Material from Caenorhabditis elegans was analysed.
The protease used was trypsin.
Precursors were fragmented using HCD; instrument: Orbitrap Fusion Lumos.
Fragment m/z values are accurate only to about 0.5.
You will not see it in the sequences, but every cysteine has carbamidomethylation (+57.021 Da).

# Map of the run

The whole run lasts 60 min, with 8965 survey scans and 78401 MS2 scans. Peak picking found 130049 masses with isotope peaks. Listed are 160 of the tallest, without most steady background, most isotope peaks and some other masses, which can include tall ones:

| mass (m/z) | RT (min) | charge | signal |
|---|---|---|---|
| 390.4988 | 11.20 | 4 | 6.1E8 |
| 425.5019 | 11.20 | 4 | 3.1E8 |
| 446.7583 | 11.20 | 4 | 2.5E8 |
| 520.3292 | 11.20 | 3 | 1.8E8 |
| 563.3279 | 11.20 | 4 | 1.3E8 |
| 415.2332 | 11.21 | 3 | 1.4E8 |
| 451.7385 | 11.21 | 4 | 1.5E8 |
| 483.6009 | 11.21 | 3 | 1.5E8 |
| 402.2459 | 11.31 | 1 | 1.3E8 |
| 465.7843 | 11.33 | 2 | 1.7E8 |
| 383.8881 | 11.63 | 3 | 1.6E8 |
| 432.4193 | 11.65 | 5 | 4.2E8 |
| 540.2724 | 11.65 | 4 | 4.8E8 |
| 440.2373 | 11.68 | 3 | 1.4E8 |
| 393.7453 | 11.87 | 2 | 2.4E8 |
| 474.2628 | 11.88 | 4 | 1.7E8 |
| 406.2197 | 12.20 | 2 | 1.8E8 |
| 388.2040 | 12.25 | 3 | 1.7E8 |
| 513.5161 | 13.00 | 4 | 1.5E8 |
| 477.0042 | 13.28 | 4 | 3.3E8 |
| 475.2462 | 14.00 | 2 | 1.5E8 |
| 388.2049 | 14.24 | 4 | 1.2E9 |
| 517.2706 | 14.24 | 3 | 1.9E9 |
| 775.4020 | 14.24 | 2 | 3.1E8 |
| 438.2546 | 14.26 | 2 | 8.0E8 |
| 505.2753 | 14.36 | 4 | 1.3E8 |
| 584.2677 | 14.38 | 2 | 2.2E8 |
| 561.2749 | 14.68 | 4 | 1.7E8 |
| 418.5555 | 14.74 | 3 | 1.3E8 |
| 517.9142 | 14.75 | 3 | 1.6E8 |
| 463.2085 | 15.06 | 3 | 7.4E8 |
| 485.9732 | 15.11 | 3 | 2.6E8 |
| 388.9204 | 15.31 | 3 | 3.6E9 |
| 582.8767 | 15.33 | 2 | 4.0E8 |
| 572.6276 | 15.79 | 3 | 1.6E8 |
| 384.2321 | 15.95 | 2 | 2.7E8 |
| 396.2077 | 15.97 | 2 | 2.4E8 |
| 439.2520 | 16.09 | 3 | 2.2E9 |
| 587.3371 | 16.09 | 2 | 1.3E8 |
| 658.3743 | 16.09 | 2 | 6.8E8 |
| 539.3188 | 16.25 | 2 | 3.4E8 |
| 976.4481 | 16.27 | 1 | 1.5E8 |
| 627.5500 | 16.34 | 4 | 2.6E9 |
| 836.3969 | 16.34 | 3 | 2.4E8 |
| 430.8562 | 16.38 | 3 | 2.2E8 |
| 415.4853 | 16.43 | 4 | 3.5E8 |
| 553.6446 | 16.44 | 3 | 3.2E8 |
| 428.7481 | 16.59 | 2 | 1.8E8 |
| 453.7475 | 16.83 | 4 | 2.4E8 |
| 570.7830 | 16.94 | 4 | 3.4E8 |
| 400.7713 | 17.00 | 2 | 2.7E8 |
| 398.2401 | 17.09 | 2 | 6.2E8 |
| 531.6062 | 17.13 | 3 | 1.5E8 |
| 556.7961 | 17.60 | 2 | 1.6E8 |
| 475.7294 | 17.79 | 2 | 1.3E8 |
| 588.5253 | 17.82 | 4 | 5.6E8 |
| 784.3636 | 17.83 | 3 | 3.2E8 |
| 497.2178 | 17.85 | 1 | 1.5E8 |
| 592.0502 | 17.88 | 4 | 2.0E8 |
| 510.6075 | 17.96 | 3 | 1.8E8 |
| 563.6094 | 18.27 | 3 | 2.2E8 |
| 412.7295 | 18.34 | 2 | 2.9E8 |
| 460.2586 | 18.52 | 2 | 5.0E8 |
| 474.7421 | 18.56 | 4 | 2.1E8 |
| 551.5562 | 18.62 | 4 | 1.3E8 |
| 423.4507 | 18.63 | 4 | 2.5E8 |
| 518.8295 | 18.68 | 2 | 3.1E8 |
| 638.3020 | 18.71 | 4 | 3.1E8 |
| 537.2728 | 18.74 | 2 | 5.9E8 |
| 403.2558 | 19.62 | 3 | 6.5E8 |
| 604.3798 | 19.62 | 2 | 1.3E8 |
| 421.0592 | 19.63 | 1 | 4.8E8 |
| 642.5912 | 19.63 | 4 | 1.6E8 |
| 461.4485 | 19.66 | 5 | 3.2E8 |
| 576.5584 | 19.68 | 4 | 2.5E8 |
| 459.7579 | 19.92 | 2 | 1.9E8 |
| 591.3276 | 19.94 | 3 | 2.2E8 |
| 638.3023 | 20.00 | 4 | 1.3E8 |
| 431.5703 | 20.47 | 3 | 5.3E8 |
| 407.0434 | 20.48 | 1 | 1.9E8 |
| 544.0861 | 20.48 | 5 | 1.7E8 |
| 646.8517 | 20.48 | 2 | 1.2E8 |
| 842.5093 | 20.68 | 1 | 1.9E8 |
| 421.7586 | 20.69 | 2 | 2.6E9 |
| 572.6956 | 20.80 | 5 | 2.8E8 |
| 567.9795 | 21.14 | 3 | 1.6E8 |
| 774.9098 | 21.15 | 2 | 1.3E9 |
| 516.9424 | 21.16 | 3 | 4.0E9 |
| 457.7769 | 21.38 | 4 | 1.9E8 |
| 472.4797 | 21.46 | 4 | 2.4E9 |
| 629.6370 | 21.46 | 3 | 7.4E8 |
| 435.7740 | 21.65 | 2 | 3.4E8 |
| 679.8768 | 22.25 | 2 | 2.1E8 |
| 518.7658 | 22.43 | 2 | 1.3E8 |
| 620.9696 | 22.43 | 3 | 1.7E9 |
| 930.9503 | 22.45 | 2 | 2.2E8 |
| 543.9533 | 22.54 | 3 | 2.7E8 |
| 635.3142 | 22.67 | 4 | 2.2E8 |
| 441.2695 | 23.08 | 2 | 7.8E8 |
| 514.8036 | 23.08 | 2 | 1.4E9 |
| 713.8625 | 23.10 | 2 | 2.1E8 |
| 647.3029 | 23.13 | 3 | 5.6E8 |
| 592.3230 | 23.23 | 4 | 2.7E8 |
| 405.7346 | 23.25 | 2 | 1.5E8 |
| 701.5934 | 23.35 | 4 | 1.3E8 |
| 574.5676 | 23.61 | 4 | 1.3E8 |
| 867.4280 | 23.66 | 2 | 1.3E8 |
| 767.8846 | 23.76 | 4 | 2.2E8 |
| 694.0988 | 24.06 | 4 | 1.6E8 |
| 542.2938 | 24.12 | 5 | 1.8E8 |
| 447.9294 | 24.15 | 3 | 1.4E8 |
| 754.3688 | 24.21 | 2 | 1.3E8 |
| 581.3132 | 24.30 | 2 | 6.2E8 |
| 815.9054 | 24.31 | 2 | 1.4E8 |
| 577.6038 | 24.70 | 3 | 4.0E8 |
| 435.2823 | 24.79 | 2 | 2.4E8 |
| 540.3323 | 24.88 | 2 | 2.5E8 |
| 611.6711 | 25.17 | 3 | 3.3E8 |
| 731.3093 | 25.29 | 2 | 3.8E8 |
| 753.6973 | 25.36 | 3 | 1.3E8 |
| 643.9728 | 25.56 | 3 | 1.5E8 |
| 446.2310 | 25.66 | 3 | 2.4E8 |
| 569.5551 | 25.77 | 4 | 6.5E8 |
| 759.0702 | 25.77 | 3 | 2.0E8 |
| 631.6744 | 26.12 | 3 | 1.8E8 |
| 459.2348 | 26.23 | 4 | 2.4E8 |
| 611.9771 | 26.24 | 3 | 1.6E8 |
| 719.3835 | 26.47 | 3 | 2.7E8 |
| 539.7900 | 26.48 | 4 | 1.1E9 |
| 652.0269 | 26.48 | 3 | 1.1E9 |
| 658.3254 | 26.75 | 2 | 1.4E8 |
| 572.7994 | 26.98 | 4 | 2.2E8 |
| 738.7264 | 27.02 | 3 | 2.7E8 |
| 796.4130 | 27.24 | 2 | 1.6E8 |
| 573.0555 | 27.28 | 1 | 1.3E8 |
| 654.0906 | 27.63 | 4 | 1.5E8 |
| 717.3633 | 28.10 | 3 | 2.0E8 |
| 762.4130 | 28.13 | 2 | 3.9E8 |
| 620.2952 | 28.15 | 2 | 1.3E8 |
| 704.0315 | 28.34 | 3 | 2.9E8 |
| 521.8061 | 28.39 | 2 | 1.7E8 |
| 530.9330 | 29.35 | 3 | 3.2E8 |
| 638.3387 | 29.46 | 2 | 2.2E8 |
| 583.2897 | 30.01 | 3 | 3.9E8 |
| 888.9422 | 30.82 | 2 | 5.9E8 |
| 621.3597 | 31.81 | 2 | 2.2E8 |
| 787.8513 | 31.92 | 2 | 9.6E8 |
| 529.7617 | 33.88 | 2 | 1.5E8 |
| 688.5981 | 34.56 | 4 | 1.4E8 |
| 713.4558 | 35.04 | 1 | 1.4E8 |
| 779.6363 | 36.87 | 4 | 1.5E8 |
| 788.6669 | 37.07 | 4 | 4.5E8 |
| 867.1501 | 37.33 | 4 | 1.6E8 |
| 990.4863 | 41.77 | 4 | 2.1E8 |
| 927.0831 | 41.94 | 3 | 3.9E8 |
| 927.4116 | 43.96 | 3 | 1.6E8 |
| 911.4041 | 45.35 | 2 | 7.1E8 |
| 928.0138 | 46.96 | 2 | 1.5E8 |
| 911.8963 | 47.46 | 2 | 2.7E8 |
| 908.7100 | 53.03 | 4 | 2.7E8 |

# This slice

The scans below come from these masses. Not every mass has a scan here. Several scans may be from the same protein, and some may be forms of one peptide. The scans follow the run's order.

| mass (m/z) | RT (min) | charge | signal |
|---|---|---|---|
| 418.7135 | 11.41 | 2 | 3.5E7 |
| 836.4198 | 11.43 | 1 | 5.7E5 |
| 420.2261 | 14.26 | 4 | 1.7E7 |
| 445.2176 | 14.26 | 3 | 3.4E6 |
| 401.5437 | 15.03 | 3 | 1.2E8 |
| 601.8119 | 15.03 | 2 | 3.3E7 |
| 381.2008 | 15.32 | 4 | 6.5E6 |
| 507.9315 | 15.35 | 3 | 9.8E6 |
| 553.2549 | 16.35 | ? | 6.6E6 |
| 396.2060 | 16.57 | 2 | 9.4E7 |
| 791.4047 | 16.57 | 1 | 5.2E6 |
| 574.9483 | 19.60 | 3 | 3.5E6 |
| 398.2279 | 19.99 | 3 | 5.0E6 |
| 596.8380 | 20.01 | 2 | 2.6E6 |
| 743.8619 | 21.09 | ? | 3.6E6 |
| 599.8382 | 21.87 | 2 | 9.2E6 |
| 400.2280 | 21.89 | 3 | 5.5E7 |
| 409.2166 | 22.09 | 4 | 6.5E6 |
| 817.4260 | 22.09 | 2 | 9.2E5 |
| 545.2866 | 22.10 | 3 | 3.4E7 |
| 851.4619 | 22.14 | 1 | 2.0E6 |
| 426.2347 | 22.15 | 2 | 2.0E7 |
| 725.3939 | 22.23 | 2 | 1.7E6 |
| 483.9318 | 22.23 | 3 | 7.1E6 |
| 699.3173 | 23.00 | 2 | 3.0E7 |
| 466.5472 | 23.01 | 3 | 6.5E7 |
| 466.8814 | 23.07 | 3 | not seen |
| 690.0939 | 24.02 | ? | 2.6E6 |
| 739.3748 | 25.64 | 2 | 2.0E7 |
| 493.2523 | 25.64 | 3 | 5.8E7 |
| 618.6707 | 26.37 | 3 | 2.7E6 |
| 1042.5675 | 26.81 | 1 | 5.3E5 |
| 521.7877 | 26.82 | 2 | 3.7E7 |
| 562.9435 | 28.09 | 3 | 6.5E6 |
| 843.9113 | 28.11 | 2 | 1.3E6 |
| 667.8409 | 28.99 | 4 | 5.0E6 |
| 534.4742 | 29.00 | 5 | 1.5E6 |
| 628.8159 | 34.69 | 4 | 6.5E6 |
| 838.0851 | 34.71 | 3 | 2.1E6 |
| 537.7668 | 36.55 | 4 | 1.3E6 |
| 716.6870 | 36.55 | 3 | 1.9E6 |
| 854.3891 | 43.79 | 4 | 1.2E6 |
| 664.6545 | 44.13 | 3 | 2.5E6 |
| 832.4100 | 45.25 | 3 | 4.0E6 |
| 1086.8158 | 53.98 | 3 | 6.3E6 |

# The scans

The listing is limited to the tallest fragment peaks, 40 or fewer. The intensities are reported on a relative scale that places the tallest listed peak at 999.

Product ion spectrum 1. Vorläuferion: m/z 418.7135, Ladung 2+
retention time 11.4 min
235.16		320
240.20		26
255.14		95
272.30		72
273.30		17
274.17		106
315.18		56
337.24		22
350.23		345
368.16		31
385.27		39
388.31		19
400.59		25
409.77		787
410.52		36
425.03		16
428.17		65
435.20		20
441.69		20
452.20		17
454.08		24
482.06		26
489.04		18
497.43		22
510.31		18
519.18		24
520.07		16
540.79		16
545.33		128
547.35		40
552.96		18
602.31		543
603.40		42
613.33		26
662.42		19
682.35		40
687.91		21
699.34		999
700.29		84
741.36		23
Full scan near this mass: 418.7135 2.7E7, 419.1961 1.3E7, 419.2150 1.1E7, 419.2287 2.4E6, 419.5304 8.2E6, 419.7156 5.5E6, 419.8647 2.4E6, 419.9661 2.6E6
Interpreted peaks: 235.16 (b2+) | 255.14 (y2-NH3+) | 272.30 (y2+) | 274.17 (b3-H2O+) | 350.23 (y6++) | 368.16 (y3-NH3+) | 385.27 (y3+) | 409.77 (precursor-H2O++) | 452.20 (b4+) | 545.33 (y4+) | 547.35 (b5-H2O+) | 602.31 (y5+) | 603.40 (y5+ iso1) | 682.35 (y6-NH3+) | 699.34 (y6+) | 700.29 (y6+ iso1)
Possible identities:
- HPGCLPR (firm)
Protein: Uncharacterized protein (tag-18, Q22508)

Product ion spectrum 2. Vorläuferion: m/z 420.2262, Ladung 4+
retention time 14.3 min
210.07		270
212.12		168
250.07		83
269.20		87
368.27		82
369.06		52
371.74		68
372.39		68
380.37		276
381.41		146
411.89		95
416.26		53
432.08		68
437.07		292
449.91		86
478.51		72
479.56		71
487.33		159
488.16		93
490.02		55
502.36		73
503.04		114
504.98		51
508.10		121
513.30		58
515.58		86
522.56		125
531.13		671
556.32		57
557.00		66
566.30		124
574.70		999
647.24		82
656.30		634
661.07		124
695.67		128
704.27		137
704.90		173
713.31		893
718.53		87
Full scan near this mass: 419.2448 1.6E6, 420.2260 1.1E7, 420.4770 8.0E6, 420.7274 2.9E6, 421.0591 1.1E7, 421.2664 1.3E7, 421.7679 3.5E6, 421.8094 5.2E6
Interpreted peaks: 368.27 (b4+) | 380.37 (y5++) | 487.33 (y7++) | 508.10 (y12+++) | 513.30 (b5-H2O+) | 531.13 (y8++ or b5+) | 574.70 (y9++) | 656.30 (y10++) | 713.31 (y11++)
Possible identities:
- VGPNYSSTLHKYRR (firm)
Protein: Uncharacterized protein (tag-18, Q22508)

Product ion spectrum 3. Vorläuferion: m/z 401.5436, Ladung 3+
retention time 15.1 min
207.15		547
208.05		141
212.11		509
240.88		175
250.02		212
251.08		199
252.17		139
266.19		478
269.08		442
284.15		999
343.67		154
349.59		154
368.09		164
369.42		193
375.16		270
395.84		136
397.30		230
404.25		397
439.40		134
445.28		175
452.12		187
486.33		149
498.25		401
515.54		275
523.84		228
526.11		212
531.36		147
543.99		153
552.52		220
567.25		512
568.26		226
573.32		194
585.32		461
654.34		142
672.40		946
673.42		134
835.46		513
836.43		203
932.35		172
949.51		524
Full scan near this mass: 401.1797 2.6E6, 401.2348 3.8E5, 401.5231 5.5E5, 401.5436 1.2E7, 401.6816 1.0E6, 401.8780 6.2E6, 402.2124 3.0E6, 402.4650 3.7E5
Interpreted peaks: 266.19 (b5++ or y2-H2O+) | 284.15 (y2+) | 349.59 (y9+++) | 368.09 (b4+) | 395.84 (precursor-H2O+++) | 397.30 (y3+) | 498.25 (y4+) | 523.84 (y9++) | 531.36 (b5+) | 552.52 (y10++) | 585.32 (y5+) | 654.34 (y6-H2O+) | 672.40 (y6+) | 673.42 (y6+ iso1) | 835.46 (y7+) | 836.43 (y7+ iso1) | 949.51 (y8+)
Possible identities:
- VGPNYSSTLHK (firm)
Protein: Uncharacterized protein (tag-18, Q22508)

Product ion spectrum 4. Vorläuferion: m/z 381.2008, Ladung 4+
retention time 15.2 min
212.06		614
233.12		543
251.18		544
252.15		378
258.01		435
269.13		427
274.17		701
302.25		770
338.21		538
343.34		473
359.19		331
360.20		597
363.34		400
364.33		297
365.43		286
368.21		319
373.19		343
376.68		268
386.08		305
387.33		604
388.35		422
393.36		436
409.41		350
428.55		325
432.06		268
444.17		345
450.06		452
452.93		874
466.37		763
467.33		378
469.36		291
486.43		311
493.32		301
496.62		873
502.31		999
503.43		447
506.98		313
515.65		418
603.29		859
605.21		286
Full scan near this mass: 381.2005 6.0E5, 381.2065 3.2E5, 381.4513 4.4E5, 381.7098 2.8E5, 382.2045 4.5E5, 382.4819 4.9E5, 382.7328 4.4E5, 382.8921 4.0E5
Against scan 2, the neutral mass is about 156.10 Da lighter. Shared peaks include that scan's b4+. Shifted by that mass, divided by the ion's charge: scan 2's y7++ to 409.41 (y6++ here), y9++ to 496.62 (y8++ here).
Interpreted peaks: 338.21 (y2+) | 368.21 (b4+) | 376.68 (precursor-H2O++++) | 409.41 (y6++) | 452.93 (y7++) | 466.37 (y3+) | 496.62 (y8++) | 603.29 (y4+)
Possible identities:
- VGPNYSSTLHKYR (firm)
Protein: Uncharacterized protein (tag-18, Q22508)

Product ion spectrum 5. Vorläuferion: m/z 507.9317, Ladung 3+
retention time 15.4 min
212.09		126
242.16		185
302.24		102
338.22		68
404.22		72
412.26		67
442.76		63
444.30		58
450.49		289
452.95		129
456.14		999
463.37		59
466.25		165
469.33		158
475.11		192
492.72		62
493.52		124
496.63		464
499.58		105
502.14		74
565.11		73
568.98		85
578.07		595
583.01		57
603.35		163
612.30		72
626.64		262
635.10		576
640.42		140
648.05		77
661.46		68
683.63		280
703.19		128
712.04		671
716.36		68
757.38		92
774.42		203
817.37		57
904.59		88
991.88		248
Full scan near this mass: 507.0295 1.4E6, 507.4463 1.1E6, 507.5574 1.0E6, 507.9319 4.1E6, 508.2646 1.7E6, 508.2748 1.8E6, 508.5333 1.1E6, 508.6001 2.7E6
Same neutral mass as scan 4, at another charge and at about the same time. Recurring here: that scan's y2+, y3+, y4+, y7++ and y8++.
Interpreted peaks: 302.24 (y4++ or y7+++) | 338.22 (y2+) | 452.95 (y7++) | 456.14 (y11+++) | 466.25 (y3+) | 475.11 (y12+++) | 496.63 (y8++) | 502.14 (precursor-H2O+++) | 568.98 (y9-H2O++) | 578.07 (y9++) | 603.35 (y4+) | 635.10 (y10++) | 683.63 (y11++) | 712.04 (y12++) | 716.36 (y5+) | 817.37 (y6+) | 904.59 (y7+)
Possible identities:
- VGPNYSSTLHKYR (firm)
Protein: Uncharacterized protein (tag-18, Q22508)

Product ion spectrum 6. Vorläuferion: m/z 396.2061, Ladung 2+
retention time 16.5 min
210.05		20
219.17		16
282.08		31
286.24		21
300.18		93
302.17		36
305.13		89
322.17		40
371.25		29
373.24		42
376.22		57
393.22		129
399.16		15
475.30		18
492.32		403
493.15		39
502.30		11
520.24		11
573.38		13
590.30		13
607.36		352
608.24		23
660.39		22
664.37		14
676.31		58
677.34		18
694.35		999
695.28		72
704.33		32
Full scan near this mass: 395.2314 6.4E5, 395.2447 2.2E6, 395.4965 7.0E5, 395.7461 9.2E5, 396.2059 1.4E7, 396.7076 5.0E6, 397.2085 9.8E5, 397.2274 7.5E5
Interpreted peaks: 282.08 (b3-H2O+) | 300.18 (b3+) | 305.13 (y2-NH3+) | 322.17 (y2+) | 371.25 (a4+) | 376.22 (y3-NH3+) | 393.22 (y3+) | 399.16 (b4+) | 492.32 (y4+) | 493.15 (y4+ iso1) | 607.36 (y5+) | 608.24 (y5+ iso1) | 676.31 (y6-H2O+) | 694.35 (y6+) | 695.28 (y6+ iso1)
Possible identities:
- PSDVAFR (firm)
Protein: Uncharacterized protein (tag-18, Q22508)

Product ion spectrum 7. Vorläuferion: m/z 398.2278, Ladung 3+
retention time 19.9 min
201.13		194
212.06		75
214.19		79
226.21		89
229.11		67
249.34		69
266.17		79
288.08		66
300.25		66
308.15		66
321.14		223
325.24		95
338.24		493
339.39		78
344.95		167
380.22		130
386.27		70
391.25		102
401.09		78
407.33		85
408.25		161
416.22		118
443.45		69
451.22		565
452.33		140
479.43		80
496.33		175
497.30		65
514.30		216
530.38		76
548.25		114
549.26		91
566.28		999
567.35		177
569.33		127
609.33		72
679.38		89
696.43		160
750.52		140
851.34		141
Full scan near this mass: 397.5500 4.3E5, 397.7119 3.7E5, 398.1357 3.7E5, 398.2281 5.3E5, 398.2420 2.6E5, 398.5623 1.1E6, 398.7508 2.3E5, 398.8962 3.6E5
Interpreted peaks: 214.19 (b2+) | 226.21 (y3++) | 321.14 (y2-NH3+) | 325.24 (b3-NH3+) | 338.24 (y2+) | 451.22 (y3+) | 452.33 (y3+ iso1) | 496.33 (b5-H2O+) | 514.30 (b5+) | 548.25 (y4-H2O+) | 566.28 (y4+) | 567.35 (y4+ iso1) | 609.33 (b6-H2O+) | 679.38 (y5+) | 750.52 (y6+) | 851.34 (y7+)
Possible identities:
- NVKTAIDLYR (firm)
Protein: Uncharacterized protein (tag-18, Q22508)

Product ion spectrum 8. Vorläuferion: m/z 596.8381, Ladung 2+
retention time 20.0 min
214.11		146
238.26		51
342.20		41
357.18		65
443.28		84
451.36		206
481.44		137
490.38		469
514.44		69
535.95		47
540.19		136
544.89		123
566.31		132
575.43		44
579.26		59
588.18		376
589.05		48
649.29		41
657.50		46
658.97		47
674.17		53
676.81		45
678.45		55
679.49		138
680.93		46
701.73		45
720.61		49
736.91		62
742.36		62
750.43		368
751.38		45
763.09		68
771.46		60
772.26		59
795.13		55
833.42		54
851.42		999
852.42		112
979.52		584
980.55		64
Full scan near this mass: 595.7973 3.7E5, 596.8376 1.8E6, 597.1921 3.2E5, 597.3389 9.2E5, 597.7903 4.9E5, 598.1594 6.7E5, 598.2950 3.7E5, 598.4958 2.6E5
The same neutral mass as scan 7, in a different charge state and at about the same time. Recurring here: scan 7's b2+, b5+, y3+, y4+, y5+, y6+ and y7+.
Interpreted peaks: 214.11 (b2+) | 342.20 (b3+) | 443.28 (b4+) | 451.36 (y3+) | 481.44 (y8-H2O++) | 490.38 (y8++) | 514.44 (b5+) | 540.19 (y9++) | 566.31 (y4+) | 588.18 (precursor-H2O++) | 679.49 (y5+) | 742.36 (b7+) | 750.43 (y6+) | 751.38 (y6+ iso1) | 833.42 (y7-H2O+) | 851.42 (y7+) | 852.42 (y7+ iso1) | 979.52 (y8+) | 980.55 (y8+ iso1)
Possible identities:
- NVKTAIDLYR (firm)
Protein: Uncharacterized protein (tag-18, Q22508)

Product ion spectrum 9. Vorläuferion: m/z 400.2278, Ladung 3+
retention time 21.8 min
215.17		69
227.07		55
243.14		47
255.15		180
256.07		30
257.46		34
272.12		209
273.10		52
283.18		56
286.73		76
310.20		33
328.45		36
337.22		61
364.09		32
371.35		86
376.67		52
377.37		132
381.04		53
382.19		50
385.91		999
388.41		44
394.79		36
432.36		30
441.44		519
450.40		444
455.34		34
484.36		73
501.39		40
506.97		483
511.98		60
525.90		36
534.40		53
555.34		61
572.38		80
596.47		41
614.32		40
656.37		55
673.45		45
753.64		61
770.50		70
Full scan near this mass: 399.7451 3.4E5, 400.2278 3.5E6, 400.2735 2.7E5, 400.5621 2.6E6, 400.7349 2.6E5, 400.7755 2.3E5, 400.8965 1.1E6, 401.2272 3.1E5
Interpreted peaks: 272.12 (a2+) | 286.73 (y5++) | 337.22 (y6++) | 371.35 (y3-NH3+) | 385.91 (y7++) | 441.44 (y8-H2O++) | 450.40 (y8++) | 501.39 (y4+) | 506.97 (y9++) | 572.38 (y5+) | 673.45 (y6+) | 770.50 (y7+)
Possible identities:
- WIEPTALGRR (firm)
Protein: Uncharacterized protein (tag-18, Q22508)

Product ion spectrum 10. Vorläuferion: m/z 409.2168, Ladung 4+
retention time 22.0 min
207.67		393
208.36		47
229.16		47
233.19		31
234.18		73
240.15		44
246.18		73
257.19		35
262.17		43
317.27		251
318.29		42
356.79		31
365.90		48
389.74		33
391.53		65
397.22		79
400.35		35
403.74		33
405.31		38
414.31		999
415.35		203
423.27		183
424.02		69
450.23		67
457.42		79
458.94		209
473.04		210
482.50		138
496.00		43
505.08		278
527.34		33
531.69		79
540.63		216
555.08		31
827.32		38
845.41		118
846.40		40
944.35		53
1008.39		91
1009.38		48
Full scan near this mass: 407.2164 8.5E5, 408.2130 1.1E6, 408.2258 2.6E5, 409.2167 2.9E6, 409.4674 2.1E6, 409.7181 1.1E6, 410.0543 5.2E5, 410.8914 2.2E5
Interpreted peaks: 207.67 (y4++) | 246.18 (y2+) | 317.27 (y3+) | 365.90 (b6++) | 397.22 (y4-NH3+) | 414.31 (y4+) | 415.35 (y4+ iso1) | 423.27 (b7++) | 457.42 (b4+) | 473.04 (b8++) | 527.34 (y5+) | 845.41 (b7+) | 846.40 (b7+ iso1) | 944.35 (b8+)
Possible identities:
- RGKDWSDVYLPAAR (firm)
Protein: Uncharacterized protein (tag-18, Q22508)

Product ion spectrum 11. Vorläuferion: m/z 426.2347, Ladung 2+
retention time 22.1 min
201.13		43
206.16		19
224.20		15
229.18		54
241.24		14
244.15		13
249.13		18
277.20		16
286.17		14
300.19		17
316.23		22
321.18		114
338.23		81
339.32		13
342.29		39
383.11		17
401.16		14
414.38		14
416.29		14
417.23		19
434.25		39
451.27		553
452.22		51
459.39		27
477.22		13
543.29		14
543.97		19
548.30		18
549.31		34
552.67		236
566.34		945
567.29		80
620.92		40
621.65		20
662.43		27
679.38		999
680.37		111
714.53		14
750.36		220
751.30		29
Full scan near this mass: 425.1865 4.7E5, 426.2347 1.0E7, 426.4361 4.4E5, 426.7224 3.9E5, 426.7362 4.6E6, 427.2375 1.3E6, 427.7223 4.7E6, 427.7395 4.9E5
Compared with scan 7, the neutral mass is about 341.21 Da lighter. Shared peaks include that scan's y2+, y3+, y4+, y5+ and y6+.
Interpreted peaks: 321.18 (y2-NH3+) | 338.23 (y2+) | 434.25 (y3-NH3+) | 451.27 (y3+) | 452.22 (y3+ iso1) | 549.31 (y4-NH3+) | 566.34 (y4+) | 567.29 (y4+ iso1) | 662.43 (y5-NH3+) | 679.38 (y5+) | 680.37 (y5+ iso1) | 750.36 (y6+) | 751.30 (y6+ iso1)
Possible identities:
- TAIDLYR (good)
Protein: Uncharacterized protein (tag-18, Q22508)

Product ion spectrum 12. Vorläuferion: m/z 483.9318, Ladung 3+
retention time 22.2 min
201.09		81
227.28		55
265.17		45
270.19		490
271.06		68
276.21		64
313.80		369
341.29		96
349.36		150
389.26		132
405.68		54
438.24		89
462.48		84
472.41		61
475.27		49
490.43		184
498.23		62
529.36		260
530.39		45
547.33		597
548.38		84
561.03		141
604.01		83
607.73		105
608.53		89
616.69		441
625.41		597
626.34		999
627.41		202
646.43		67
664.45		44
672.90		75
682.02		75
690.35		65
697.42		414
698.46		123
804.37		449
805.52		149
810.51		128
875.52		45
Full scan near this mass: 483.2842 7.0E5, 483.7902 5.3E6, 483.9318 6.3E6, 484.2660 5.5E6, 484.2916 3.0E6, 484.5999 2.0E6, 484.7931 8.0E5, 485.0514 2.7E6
Interpreted peaks: 201.09 (b2+) | 276.21 (y2+) | 389.26 (y3+) | 490.43 (y4+) | 529.36 (y5-H2O+) | 547.33 (y5+) | 548.38 (y5+ iso1) | 561.03 (y10++) | 625.41 (y11++) | 646.43 (y6+) | 672.90 (y12-H2O++) | 682.02 (y12++) | 690.35 (b6+) | 804.37 (b7+) | 805.52 (b7+ iso1)
Possible identities:
- SLERFGNVGTLTR (firm)
Protein: Uncharacterized protein (tag-18, Q22508)

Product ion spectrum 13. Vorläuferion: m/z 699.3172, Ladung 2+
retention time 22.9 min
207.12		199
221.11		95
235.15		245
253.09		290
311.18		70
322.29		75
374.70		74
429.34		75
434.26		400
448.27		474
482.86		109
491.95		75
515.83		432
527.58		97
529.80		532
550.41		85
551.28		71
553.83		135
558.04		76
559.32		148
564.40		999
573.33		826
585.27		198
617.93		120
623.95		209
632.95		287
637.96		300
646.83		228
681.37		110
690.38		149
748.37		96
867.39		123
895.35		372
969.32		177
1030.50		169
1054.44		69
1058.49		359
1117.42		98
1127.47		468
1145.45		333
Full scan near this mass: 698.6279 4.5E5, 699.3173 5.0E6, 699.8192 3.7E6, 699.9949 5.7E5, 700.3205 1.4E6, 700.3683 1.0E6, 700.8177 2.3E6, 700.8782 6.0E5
Interpreted peaks: 221.11 (b2+) | 235.15 (y2-H2O+) | 253.09 (y2+) | 322.29 (y3-H2O+) | 374.70 (b6++) | 429.34 (b4+) | 448.27 (b7++) | 529.80 (b8++) | 553.83 (y8++) | 573.33 (b9++) | 585.27 (b5+) | 617.93 (y10++) | 646.83 (b10++) | 690.38 (precursor-H2O++) | 748.37 (b6+) | 867.39 (a7+) | 895.35 (b7+) | 969.32 (y7+) | 1058.49 (b8+) | 1127.47 (b9-H2O+) | 1145.45 (b9+)
Possible identities:
- YGAHRYFYSFS (firm)
Protein: Uncharacterized protein (tag-18, Q22508)

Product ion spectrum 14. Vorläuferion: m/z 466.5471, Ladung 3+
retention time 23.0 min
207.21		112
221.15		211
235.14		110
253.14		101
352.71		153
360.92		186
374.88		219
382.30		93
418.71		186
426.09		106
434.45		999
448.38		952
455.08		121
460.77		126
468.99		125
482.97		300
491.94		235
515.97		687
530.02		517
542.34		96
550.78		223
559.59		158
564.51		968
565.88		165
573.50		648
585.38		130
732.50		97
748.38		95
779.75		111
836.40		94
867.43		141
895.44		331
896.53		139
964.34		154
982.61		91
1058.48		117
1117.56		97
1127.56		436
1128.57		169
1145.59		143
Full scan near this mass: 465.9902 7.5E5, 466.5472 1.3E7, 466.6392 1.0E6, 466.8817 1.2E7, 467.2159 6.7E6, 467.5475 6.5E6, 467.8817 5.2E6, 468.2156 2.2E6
The same neutral mass as scan 13, at another charge and at about the same time. Recurring here: that scan's b6++, b7+, b7++, b8+, b8++, b9+, b9++ and y2+.
Interpreted peaks: 221.15 (b2+) | 235.14 (y2-H2O+) | 253.14 (y2+) | 374.88 (b6++) | 448.38 (b7++) | 460.77 (precursor-H2O+++) | 530.02 (b8++) | 564.51 (b9-H2O++) | 573.50 (b9++) | 585.38 (b5+) | 748.38 (b6+) | 895.44 (b7+) | 896.53 (b7+ iso1) | 1058.48 (b8+) | 1127.56 (b9-H2O+) | 1128.57 (b9-H2O+ iso1) | 1145.59 (b9+)
Possible identities:
- YGAHRYFYSFS (firm)
Protein: Uncharacterized protein (tag-18, Q22508)

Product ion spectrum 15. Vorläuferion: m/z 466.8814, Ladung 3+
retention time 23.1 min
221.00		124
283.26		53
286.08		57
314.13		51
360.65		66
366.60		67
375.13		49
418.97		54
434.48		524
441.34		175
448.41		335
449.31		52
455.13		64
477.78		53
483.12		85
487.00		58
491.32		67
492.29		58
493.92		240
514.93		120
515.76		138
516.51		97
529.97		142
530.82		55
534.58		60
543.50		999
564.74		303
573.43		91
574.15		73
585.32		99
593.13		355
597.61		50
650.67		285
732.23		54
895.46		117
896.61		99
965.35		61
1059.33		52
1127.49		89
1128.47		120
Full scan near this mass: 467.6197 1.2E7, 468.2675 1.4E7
Interpreted peaks: 221.00 (b2+) | 448.41 (b7++) | 529.97 (b8++) | 564.74 (b9-H2O++ or b9-NH3++) | 573.43 (b9++) | 585.32 (b5+) | 895.46 (b7+) | 1127.49 (b9-H2O+) | 1128.47 (b9-NH3+)
Possible identities:
- YGAHRYFYSFS isolated at M+1 (firm)
Protein: Uncharacterized protein (tag-18, Q22508)

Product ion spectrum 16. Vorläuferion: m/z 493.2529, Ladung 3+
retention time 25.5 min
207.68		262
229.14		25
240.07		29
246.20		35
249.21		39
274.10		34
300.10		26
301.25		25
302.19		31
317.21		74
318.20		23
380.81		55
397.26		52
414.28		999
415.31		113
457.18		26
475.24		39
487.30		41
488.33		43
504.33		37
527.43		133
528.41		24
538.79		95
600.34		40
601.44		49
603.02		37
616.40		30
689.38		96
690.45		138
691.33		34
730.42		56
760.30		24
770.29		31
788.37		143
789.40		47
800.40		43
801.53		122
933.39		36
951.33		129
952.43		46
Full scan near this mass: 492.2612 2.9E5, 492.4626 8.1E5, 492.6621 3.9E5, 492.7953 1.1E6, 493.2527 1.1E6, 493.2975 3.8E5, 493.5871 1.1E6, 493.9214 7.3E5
Compared with scan 10, the neutral mass is about 156.10 Da lighter. Recurring here: scan 10's y2+, y3+, y4+, y4++ and y5+. Moved by the same mass: scan 10's b7+ to 689.38 (b6+ here), b8+ to 788.37 (b7+ here).
Interpreted peaks: 207.68 (y4++) | 229.14 (y2-NH3+) | 246.20 (y2+) | 317.21 (y3+) | 397.26 (y4-NH3+) | 414.28 (y4+) | 415.31 (y4+ iso1) | 527.43 (y5+) | 528.41 (y5+ iso1) | 689.38 (b6+) | 690.45 (y6+) | 691.33 (y6+ iso1) | 788.37 (b7+) | 933.39 (b8-H2O+) | 951.33 (b8+) | 952.43 (b8+ iso1)
Possible identities:
- GKDWSDVYLPAAR (firm)
Protein: Uncharacterized protein (tag-18, Q22508)

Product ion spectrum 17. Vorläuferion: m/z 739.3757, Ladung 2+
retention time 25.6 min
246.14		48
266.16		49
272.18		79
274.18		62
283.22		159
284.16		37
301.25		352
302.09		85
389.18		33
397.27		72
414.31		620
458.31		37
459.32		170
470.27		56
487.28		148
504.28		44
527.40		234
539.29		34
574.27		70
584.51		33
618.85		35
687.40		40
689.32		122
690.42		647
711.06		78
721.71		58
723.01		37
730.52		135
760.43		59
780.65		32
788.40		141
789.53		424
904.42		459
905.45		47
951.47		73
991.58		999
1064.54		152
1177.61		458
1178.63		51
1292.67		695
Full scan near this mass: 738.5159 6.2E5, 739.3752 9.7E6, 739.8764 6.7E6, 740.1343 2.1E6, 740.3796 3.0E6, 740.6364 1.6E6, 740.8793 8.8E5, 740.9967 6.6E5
The same neutral mass as scan 16, in a different charge state and at about the same time. Recurring here: scan 16's b6+, b7+, b8+, y2+, y4+, y5+ and y6+.
Interpreted peaks: 246.14 (y2+) | 283.22 (b3-H2O+) | 301.25 (b3+) | 397.27 (y4-NH3+) | 414.31 (y4+) | 459.32 (a4+) | 470.27 (b4-NH3+) | 487.28 (b4+) | 527.40 (y5+) | 574.27 (b5+) | 689.32 (b6+) | 690.42 (y6+) | 711.06 (y12++) | 730.52 (precursor-H2O++) | 760.43 (a7+) | 788.40 (b7+) | 789.53 (y7+) | 904.42 (y8+) | 905.45 (y8+ iso1) | 951.47 (b8+) | 991.58 (y9+) | 1064.54 (b9+) | 1177.61 (y10+) | 1178.63 (y10+ iso1) | 1292.67 (y11+)
Possible identities:
- GKDWSDVYLPAAR (firm)
Protein: Uncharacterized protein (tag-18, Q22508)

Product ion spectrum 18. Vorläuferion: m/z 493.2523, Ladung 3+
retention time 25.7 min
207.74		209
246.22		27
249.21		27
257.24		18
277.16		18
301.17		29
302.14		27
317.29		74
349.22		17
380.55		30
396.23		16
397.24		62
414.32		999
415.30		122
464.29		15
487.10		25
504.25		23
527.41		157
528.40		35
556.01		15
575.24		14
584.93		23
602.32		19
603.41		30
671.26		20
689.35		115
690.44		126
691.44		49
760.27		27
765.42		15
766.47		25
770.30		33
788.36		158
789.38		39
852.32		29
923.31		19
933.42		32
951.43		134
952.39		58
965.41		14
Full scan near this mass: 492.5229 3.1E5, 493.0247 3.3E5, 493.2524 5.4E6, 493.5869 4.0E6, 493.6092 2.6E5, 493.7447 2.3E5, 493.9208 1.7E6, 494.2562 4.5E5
The same neutral mass as scan 17, in a different charge state and at about the same time. The peaks in common include that scan's b3+, b6+, b7+, b8+, y2+, y4+, y5+ and y6+.
Interpreted peaks: 207.74 (y4++) | 246.22 (y2+) | 301.17 (b3+) | 317.29 (y3+) | 397.24 (y4-NH3+) | 414.32 (y4+) | 415.30 (y4+ iso1) | 527.41 (y5+) | 528.40 (y5+ iso1) | 671.26 (b6-H2O+) | 689.35 (b6+) | 690.44 (y6+) | 691.44 (y6+ iso1) | 770.30 (b7-H2O+) | 788.36 (b7+) | 933.42 (b8-H2O+) | 951.43 (b8+) | 952.39 (b8+ iso1)
Possible identities:
- GKDWSDVYLPAAR (firm)
Protein: Uncharacterized protein (tag-18, Q22508)

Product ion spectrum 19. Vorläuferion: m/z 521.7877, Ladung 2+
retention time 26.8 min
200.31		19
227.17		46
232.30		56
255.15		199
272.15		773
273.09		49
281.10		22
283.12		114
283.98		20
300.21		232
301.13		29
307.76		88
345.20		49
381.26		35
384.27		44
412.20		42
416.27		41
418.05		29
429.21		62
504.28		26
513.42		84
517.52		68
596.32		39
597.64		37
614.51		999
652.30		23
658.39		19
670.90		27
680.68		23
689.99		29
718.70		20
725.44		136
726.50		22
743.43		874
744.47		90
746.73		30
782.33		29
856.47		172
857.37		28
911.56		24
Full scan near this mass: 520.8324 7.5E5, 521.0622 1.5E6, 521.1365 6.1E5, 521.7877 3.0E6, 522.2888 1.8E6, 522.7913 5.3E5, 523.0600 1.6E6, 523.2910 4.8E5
Compared with scan 9, the neutral mass is about 156.10 Da lighter. Shifted by that mass, divided by the ion's charge: that scan's y4+ to 345.20 (y3+ here), y5+ to 416.27 (y4+ here), y7+ to 614.51 (y6+ here), y7++ to 307.76 (y6++ here).
Interpreted peaks: 232.30 (y2+) | 272.15 (a2+) | 283.12 (b2-NH3+) | 300.21 (b2+) | 307.76 (y6++) | 345.20 (y3+) | 412.20 (b3-NH3+) | 416.27 (y4+) | 429.21 (b3+) | 596.32 (y6-H2O+) | 614.51 (y6+) | 725.44 (y7-H2O+) | 726.50 (y7-H2O+ iso1) | 743.43 (y7+) | 744.47 (y7+ iso1) | 856.47 (y8+) | 857.37 (y8+ iso1)
Possible identities:
- WIEPTALGR (firm)
Protein: Uncharacterized protein (tag-18, Q22508)

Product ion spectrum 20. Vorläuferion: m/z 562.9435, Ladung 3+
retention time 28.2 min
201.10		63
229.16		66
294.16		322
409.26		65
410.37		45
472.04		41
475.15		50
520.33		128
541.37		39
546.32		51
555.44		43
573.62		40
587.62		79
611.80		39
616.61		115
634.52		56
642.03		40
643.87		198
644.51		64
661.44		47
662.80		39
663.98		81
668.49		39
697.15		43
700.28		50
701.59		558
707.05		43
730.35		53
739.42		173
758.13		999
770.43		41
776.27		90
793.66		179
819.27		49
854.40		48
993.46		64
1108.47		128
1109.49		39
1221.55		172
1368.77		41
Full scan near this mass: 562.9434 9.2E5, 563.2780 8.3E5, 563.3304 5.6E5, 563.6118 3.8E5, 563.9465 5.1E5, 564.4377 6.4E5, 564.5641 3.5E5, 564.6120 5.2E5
Interpreted peaks: 294.16 (y2+) | 409.26 (y3+) | 587.62 (y9++) | 643.87 (y10++) | 701.59 (y11++) | 739.42 (y6+) | 758.13 (y12++) | 793.66 (y13++) | 854.40 (y7+) | 993.46 (y8-NH3+)
Possible identities:
- TAIDLYRN[+0.9840]GCIDFK (firm)
Protein: Uncharacterized protein (tag-18, Q22508)

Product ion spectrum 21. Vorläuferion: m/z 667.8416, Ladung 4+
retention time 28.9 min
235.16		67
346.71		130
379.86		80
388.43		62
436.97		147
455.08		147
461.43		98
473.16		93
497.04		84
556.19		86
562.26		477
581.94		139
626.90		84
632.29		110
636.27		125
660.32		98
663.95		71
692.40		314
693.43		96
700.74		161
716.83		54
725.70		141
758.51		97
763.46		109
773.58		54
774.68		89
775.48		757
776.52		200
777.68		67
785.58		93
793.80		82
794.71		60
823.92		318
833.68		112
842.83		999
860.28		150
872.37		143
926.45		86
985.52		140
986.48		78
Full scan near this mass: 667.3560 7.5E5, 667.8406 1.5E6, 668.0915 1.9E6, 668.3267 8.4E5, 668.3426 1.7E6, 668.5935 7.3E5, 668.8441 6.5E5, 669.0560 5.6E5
Interpreted peaks: 346.71 (y5++) | 388.43 (b6++) | 436.97 (b7++) | 562.26 (y14+++) | 581.94 (b15+++) | 632.29 (y16+++ or a5+) | 636.27 (b16+++) | 660.32 (b5+) | 692.40 (y5+) | 693.43 (y5+ iso1) | 725.70 (y12++) | 763.46 (y6+) | 775.48 (b6+) | 776.52 (b6+ iso1) | 793.80 (y13++) | 842.83 (y14++) | 872.37 (b7+ or b15++) | 926.45 (y7+) | 985.52 (b8+) | 986.48 (b8+ iso1)
Possible identities:
- RQLYVDPIPHSLGHEYAPFWSR (good)
Protein: Uncharacterized protein (tag-18, Q22508)

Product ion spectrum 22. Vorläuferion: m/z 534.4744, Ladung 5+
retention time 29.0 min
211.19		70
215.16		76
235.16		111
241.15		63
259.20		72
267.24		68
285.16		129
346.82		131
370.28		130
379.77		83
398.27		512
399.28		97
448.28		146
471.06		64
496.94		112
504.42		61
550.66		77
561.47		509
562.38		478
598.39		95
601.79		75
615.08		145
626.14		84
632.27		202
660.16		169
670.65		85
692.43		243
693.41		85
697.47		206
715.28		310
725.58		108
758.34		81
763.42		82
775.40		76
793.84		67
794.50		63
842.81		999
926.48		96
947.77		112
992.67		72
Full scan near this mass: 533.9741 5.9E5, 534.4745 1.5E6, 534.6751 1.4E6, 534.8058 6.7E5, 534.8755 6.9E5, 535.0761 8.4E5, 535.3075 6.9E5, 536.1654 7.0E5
The same neutral mass as scan 21, at another charge and at about the same time. The peaks in common include that scan's b6+, y5+, y5++, y6+, y7+, y12++, y13++ and y14++.
Interpreted peaks: 267.24 (b2-H2O+) | 285.16 (b2+) | 346.82 (y5++) | 370.28 (a3+) | 398.27 (b3+) | 399.28 (b3+ iso1) | 448.28 (y3+) | 561.47 (b4+) | 632.27 (y16+++) | 670.65 (y17+++) | 692.43 (y5+) | 693.41 (y5+ iso1) | 725.58 (y12++) | 763.42 (y6+) | 775.40 (b6+) | 793.84 (y13++) | 842.81 (y14++) | 926.48 (y7+) | 947.77 (y16++)
Possible identities:
- RQLYVDPIPHSLGHEYAPFWSR (firm)
Protein: Uncharacterized protein (tag-18, Q22508)

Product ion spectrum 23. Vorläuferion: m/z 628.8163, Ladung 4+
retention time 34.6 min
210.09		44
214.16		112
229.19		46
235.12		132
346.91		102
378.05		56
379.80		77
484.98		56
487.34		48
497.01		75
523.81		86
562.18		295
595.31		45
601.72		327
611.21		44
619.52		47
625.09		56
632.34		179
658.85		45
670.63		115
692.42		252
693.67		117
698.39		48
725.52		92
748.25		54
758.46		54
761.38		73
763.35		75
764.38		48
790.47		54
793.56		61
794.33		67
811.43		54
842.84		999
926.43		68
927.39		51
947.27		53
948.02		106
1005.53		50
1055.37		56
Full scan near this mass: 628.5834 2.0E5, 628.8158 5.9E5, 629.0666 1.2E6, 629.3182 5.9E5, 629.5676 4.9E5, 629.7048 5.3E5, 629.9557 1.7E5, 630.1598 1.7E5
Against scan 22, the neutral mass is about 156.10 Da lighter. The peaks in common include scan 22's y5+, y5++, y6+, y12++, y14++ and y17+++.
Interpreted peaks: 214.16 (a2+) | 346.91 (y5++) | 562.18 (y14+++) | 595.31 (y4+) | 601.72 (b16-H2O+++) | 632.34 (b11++) | 670.63 (y17+++) | 692.42 (y5+) | 698.39 (b6-H2O+) | 725.52 (y12++) | 763.35 (y6+) | 764.38 (y6+ iso1) | 811.43 (b7-H2O+) | 842.84 (y14++) | 1055.37 (y8+)
Possible identities:
- QLYVDPIPHSLGHEYAPFWSR (firm)
Protein: Uncharacterized protein (tag-18, Q22508)

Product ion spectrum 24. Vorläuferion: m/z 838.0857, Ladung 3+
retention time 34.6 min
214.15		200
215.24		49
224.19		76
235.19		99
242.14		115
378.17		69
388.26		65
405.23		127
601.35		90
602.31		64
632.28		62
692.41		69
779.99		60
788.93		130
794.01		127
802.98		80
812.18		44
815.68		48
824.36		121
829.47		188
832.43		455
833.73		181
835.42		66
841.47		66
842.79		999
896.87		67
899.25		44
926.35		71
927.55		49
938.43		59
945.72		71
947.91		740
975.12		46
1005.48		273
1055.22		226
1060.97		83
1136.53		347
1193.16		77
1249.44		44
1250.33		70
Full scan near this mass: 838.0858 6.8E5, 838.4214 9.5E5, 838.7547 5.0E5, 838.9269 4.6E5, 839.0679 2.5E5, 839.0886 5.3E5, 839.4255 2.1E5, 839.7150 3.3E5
Compared with scan 22, this peptide measures about 156.10 Da lighter. Shared peaks include that scan's y5+, y14++ and y16++. Shifted by that mass: that scan's b3+ to 242.14 (b2+ here), b4+ to 405.23 (b3+ here).
Interpreted peaks: 214.15 (a2+) | 224.19 (b2-H2O+) | 242.14 (b2+) | 388.26 (b3-NH3+) | 405.23 (b3+) | 601.35 (b5-H2O+) | 692.41 (y5+) | 794.01 (y13++ or b14++) | 829.47 (b7+) | 832.43 (precursor-H2O+++) | 833.73 (y14-H2O++ or y14-NH3++) | 842.79 (y14++) | 899.25 (y15++) | 938.43 (y16-H2O++) | 947.91 (y16++) | 1005.48 (y17++) | 1136.53 (y19++) | 1249.44 (y10+)
Possible identities:
- QLYVDPIPHSLGHEYAPFWSR (firm)
Protein: Uncharacterized protein (tag-18, Q22508)

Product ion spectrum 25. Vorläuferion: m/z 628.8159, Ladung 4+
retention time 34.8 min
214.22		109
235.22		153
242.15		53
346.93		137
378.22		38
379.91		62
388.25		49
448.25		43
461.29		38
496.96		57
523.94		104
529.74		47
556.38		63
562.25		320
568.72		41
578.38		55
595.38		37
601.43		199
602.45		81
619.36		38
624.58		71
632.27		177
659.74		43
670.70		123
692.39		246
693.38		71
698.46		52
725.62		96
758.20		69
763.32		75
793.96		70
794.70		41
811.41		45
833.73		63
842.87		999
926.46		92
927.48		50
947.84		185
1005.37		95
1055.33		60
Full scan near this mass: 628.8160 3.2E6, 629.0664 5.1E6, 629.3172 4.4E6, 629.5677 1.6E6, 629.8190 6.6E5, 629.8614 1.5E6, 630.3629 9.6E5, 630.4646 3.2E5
The same neutral mass as scan 24, at another charge and at about the same time. The peaks in common include that scan's b2+, y5+, y14++, y16++ and y17++.
Interpreted peaks: 214.22 (a2+) | 242.15 (b2+) | 346.93 (y5++) | 388.25 (b3-NH3+) | 448.25 (y3+) | 562.25 (y14+++) | 595.38 (y4+) | 619.36 (b5+) | 632.27 (b11++ or y16+++) | 670.70 (y17+++) | 692.39 (y5+) | 693.38 (y5+ iso1) | 725.62 (y12++) | 763.32 (y6+) | 811.41 (b7-H2O+) | 842.87 (y14++) | 926.46 (y7+ or b8+) | 947.84 (y16++) | 1005.37 (y17++) | 1055.33 (y8+)
Possible identities:
- QLYVDPIPHSLGHEYAPFWSR (firm)
Protein: Uncharacterized protein (tag-18, Q22508)

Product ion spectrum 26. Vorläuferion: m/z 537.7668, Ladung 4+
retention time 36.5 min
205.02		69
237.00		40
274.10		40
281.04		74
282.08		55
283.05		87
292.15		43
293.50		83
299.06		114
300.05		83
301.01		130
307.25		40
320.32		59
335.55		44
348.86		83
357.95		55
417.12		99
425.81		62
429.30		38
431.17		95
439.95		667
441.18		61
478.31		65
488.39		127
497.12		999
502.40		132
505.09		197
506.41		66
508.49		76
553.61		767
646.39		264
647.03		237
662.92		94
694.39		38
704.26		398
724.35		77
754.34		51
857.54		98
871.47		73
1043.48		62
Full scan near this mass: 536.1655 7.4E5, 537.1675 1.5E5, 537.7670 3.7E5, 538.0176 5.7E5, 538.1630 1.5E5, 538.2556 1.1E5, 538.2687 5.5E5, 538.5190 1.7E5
Interpreted peaks: 274.10 (b2-H2O+) | 292.15 (b2+) | 429.30 (b6++) | 439.95 (y6++) | 478.31 (b3+) | 497.12 (y7++) | 553.61 (y8++) | 646.39 (y9++) | 704.26 (y10++) | 724.35 (b5-H2O+) | 754.34 (y11++) | 857.54 (b6+) | 1043.48 (b7+)
Possible identities:
- YKWYTDWLNPTYWRR (firm)
Protein: Uncharacterized protein (tag-18, Q22508)

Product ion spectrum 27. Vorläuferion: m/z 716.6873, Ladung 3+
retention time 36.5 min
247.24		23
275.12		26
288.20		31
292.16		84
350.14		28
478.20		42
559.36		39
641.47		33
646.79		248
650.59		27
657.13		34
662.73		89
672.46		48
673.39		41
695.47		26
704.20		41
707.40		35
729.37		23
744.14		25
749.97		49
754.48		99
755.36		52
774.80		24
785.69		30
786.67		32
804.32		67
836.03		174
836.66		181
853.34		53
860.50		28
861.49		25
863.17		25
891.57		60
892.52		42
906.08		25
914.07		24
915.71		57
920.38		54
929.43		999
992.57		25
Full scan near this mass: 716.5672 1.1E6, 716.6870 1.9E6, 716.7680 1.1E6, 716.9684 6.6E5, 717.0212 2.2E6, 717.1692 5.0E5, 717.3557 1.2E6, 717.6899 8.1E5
Same neutral mass as scan 26, at another charge and at about the same time. Shared peaks include that scan's b2+, b3+, y9++ and y11++.
Interpreted peaks: 275.12 (b2-NH3+) | 292.16 (b2+) | 478.20 (b3+) | 641.47 (b4+) | 646.79 (y9++) | 662.73 (y14+++) | 754.48 (y11++) | 836.03 (y12++) | 860.50 (y6-H2O+) | 929.43 (y13++) | 992.57 (y7+)
Possible identities:
- YKWYTDWLNPTYWRR (good)
Protein: Uncharacterized protein (tag-18, Q22508)

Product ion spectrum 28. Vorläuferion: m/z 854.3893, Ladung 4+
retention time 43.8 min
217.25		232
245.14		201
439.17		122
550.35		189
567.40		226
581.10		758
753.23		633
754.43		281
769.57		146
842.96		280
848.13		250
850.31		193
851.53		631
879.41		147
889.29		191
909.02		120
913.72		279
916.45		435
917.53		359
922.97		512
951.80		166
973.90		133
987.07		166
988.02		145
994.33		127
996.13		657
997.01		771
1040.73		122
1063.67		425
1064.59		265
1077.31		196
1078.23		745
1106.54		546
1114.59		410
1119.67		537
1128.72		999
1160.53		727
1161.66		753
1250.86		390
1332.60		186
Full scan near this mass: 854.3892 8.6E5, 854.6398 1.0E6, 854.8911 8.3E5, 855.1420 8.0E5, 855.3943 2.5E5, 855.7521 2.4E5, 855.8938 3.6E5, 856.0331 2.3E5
Interpreted peaks: 439.17 (y3+) | 550.35 (b4+ or y4-NH3+) | 567.40 (y4+) | 581.10 (y8++) | 753.23 (y5+) | 754.43 (y5+ iso1) | 850.31 (precursor-H2O++++) | 879.41 (b7+) | 913.72 (b15-H2O++) | 916.45 (y6+) | 987.07 (b16-H2O++ or b23-H2O+++) | 994.33 (b8+) | 996.13 (b16++) | 1063.67 (y7+) | 1064.59 (y7+ iso1) | 1077.31 (b17++) | 1160.53 (y8+)
Possible identities:
- RDYDTLDDSNIDRYTFYTPFYWQTYR (good)
Protein: Uncharacterized protein (tag-18, Q22508)

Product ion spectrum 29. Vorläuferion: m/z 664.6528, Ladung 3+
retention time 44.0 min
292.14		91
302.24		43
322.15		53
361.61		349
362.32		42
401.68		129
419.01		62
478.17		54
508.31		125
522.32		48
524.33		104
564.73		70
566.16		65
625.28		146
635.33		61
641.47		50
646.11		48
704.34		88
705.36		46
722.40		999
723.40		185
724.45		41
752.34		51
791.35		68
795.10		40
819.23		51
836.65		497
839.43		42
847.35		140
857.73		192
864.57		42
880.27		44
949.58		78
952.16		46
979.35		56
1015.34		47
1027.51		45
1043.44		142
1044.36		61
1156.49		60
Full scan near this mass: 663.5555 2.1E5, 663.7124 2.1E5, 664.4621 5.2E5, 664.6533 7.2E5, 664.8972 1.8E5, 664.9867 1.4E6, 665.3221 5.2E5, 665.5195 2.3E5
Relative to scan 26, the neutral mass is about 156.10 Da lighter. The peaks in common include scan 26's b2+, b3+ and b7+.
Interpreted peaks: 292.14 (b2+) | 361.61 (y5++ or y2+) | 478.17 (b3+) | 522.32 (b7++) | 524.33 (y3+) | 625.28 (y4+) | 641.47 (b4+) | 704.34 (y5-H2O+) | 722.40 (y5+) | 723.40 (y5+ iso1) | 836.65 (y6+) | 839.43 (b6-H2O+) | 949.58 (y7+) | 1043.44 (b7+) | 1044.36 (b7+ iso1) | 1156.49 (b8+)
Possible identities:
- YKWYTDWLNPTYWR (firm)
Protein: Uncharacterized protein (tag-18, Q22508)

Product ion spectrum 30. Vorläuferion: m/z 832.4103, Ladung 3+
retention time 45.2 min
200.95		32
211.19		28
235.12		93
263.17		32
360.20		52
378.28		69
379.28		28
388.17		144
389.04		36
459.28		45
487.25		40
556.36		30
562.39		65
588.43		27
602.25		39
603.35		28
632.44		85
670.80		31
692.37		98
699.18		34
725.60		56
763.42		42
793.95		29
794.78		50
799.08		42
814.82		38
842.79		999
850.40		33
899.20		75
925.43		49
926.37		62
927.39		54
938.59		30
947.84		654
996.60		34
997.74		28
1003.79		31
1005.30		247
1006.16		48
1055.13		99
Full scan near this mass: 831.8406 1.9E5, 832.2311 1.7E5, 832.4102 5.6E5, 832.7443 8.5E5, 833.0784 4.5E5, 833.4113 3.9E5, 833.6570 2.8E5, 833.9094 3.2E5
Relative to scan 25, this peptide measures about 17.03 Da lighter. Recurring here: that scan's y5+, y6+, y14++, y16++ and y17++. Shifted by that mass: that scan's b5+ to 602.25.
Interpreted peaks: 235.12 (b4-H2O++) | 360.20 (a3+) | 388.17 (b3+) | 389.04 (b3+ iso1) | 459.28 (a4+) | 487.25 (b4+) | 602.25 (b5+) | 632.44 (y16+++) | 692.37 (y5+) | 699.18 (b6+) | 763.42 (y6+) | 793.95 (y13++) | 842.79 (y14++) | 926.37 (y7+) | 947.84 (y16++) | 1005.30 (y17++)
Possible identities:
- [-17.0265]-QLYVDPIPHSLGHEYAPFWSR (firm)
Protein: Uncharacterized protein (tag-18, Q22508)

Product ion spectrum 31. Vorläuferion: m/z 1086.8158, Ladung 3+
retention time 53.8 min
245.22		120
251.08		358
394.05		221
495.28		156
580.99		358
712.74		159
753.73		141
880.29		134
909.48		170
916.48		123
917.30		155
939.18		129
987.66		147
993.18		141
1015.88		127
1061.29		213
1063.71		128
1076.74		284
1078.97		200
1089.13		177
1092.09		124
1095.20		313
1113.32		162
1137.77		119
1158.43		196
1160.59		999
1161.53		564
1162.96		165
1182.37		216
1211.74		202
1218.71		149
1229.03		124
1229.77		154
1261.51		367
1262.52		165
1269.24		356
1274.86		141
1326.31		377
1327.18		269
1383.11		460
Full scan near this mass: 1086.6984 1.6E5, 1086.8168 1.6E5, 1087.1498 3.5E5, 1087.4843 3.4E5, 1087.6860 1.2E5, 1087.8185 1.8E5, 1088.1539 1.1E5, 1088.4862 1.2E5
Against scan 28, the neutral mass is about 156.10 Da lighter. Recurring here: that scan's y6+, y7+, y8+ and y8++.
Interpreted peaks: 251.08 (a2+) | 394.05 (b3+) | 495.28 (b4+) | 580.99 (y8++) | 712.74 (b12++ or y10++) | 916.48 (y6+) | 987.66 (y14-H2O++) | 1063.71 (y7+) | 1160.59 (y8+) | 1161.53 (y8+ iso1) | 1162.96 (b19-H2O++) | 1261.51 (y9+) | 1262.52 (y9+ iso1) | 1326.31 (y20++) | 1383.11 (y21++)
Possible identities:
- DYDTLDDSNIDRYTFYTPFYWQTYR (good)
Protein: Uncharacterized protein (tag-18, Q22508)

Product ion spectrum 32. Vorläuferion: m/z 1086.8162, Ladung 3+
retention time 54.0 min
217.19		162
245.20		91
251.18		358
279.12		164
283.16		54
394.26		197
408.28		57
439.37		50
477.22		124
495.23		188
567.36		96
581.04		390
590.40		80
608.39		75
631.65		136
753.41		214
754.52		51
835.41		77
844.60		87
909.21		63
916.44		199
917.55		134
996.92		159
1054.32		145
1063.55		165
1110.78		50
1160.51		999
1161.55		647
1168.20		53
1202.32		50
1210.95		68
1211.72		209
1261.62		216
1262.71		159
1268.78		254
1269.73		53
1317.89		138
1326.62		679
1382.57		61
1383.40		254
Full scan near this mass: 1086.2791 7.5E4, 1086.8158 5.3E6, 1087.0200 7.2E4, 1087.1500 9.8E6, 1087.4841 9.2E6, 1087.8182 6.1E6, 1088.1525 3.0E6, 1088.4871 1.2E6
The same precursor as scan 31 and at about the same time. Recurring here: scan 31's b3+, b4+, y6+, y7+, y8+, y8++ and y9+.
Interpreted peaks: 251.18 (a2+) | 279.12 (b2+) | 394.26 (b3+) | 439.37 (y3+) | 477.22 (b4-H2O+) | 495.23 (b4+) | 567.36 (y4+) | 581.04 (y8++) | 590.40 (b5-H2O+) | 608.39 (b5+) | 631.65 (y9++) | 753.41 (y5+) | 754.52 (y5+ iso1) | 835.41 (b14-H2O++) | 844.60 (b14++) | 916.44 (y6+) | 917.55 (y6+ iso1) | 996.92 (y14++) | 1054.32 (y15++) | 1063.55 (y7+) | 1110.78 (y16++) | 1160.51 (y8+) | 1161.55 (y8+ iso1) | 1202.32 (y18-H2O++) | 1210.95 (y18++) | 1261.62 (y9+) | 1262.71 (y9+ iso1) | 1268.78 (y19++) | 1382.57 (y21++)
Possible identities:
- DYDTLDDSNIDRYTFYTPFYWQTYR (firm)
Protein: Uncharacterized protein (tag-18, Q22508)

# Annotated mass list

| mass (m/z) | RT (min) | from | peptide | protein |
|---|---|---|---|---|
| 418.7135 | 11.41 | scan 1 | HPGCLPR | tag-18 |
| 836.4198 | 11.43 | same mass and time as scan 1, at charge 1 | HPGCLPR | tag-18 |
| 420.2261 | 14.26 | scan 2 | VGPNYSSTLHKYRR | tag-18 |
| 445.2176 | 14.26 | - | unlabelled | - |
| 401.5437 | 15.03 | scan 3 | VGPNYSSTLHK | tag-18 |
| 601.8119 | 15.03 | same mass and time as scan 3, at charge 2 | VGPNYSSTLHK | tag-18 |
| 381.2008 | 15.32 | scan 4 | VGPNYSSTLHKYR | tag-18 |
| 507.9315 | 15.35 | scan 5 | VGPNYSSTLHKYR | tag-18 |
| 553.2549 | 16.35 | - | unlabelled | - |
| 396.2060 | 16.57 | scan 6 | PSDVAFR | tag-18 |
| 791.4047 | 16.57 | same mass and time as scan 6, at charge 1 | PSDVAFR | tag-18 |
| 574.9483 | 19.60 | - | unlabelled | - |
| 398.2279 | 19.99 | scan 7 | NVKTAIDLYR | tag-18 |
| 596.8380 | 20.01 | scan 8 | NVKTAIDLYR | tag-18 |
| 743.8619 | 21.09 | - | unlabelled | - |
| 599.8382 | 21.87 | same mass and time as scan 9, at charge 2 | WIEPTALGRR | tag-18 |
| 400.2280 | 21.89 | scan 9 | WIEPTALGRR | tag-18 |
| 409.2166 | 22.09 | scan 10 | RGKDWSDVYLPAAR | tag-18 |
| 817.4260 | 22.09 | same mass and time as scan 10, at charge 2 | RGKDWSDVYLPAAR | tag-18 |
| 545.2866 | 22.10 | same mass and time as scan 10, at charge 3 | RGKDWSDVYLPAAR | tag-18 |
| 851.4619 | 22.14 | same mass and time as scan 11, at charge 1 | TAIDLYR | tag-18 |
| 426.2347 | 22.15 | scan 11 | TAIDLYR | tag-18 |
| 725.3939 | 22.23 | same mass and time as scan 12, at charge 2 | SLERFGNVGTLTR | tag-18 |
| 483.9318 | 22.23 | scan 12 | SLERFGNVGTLTR | tag-18 |
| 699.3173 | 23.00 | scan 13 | YGAHRYFYSFS | tag-18 |
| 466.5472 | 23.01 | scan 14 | YGAHRYFYSFS | tag-18 |
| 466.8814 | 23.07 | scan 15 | YGAHRYFYSFS isolated at M+1 | tag-18 |
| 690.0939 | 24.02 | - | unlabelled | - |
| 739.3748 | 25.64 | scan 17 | GKDWSDVYLPAAR | tag-18 |
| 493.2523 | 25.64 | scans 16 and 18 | GKDWSDVYLPAAR | tag-18 |
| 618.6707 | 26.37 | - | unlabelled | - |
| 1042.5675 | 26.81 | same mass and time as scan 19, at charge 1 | WIEPTALGR | tag-18 |
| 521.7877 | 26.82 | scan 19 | WIEPTALGR | tag-18 |
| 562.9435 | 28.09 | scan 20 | TAIDLYRN[+0.9840]GCIDFK | tag-18 |
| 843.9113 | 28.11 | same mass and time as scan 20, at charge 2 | TAIDLYRN[+0.9840]GCIDFK | tag-18 |
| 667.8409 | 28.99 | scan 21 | RQLYVDPIPHSLGHEYAPFWSR | tag-18 |
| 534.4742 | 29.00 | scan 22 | RQLYVDPIPHSLGHEYAPFWSR | tag-18 |
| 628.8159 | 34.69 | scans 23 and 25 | QLYVDPIPHSLGHEYAPFWSR | tag-18 |
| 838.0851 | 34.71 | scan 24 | QLYVDPIPHSLGHEYAPFWSR | tag-18 |
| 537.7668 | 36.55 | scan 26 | YKWYTDWLNPTYWRR | tag-18 |
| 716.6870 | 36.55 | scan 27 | YKWYTDWLNPTYWRR | tag-18 |
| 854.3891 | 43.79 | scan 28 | RDYDTLDDSNIDRYTFYTPFYWQTYR | tag-18 |
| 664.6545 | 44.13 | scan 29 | YKWYTDWLNPTYWR | tag-18 |
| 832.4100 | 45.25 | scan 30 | [-17.0265]-QLYVDPIPHSLGHEYAPFWSR | tag-18 |
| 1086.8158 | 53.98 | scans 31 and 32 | DYDTLDDSNIDRYTFYTPFYWQTYR | tag-18 |

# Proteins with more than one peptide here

- Scans 1, 2, 3, 4, 5, 6, 7, 8, 9, 10, 11, 12, 13, 14, 15, 16, 17, 18, 19, 20, 21, 22, 23, 24, 25, 26, 27, 28, 29, 30, 31 and 32: 20 peptides of Uncharacterized protein (tag-18, Q22508). These scans cover residues 2-8, 11-17, 20-32, 44-82, 87-123, 146-162 and 168-201 of its 201 residues.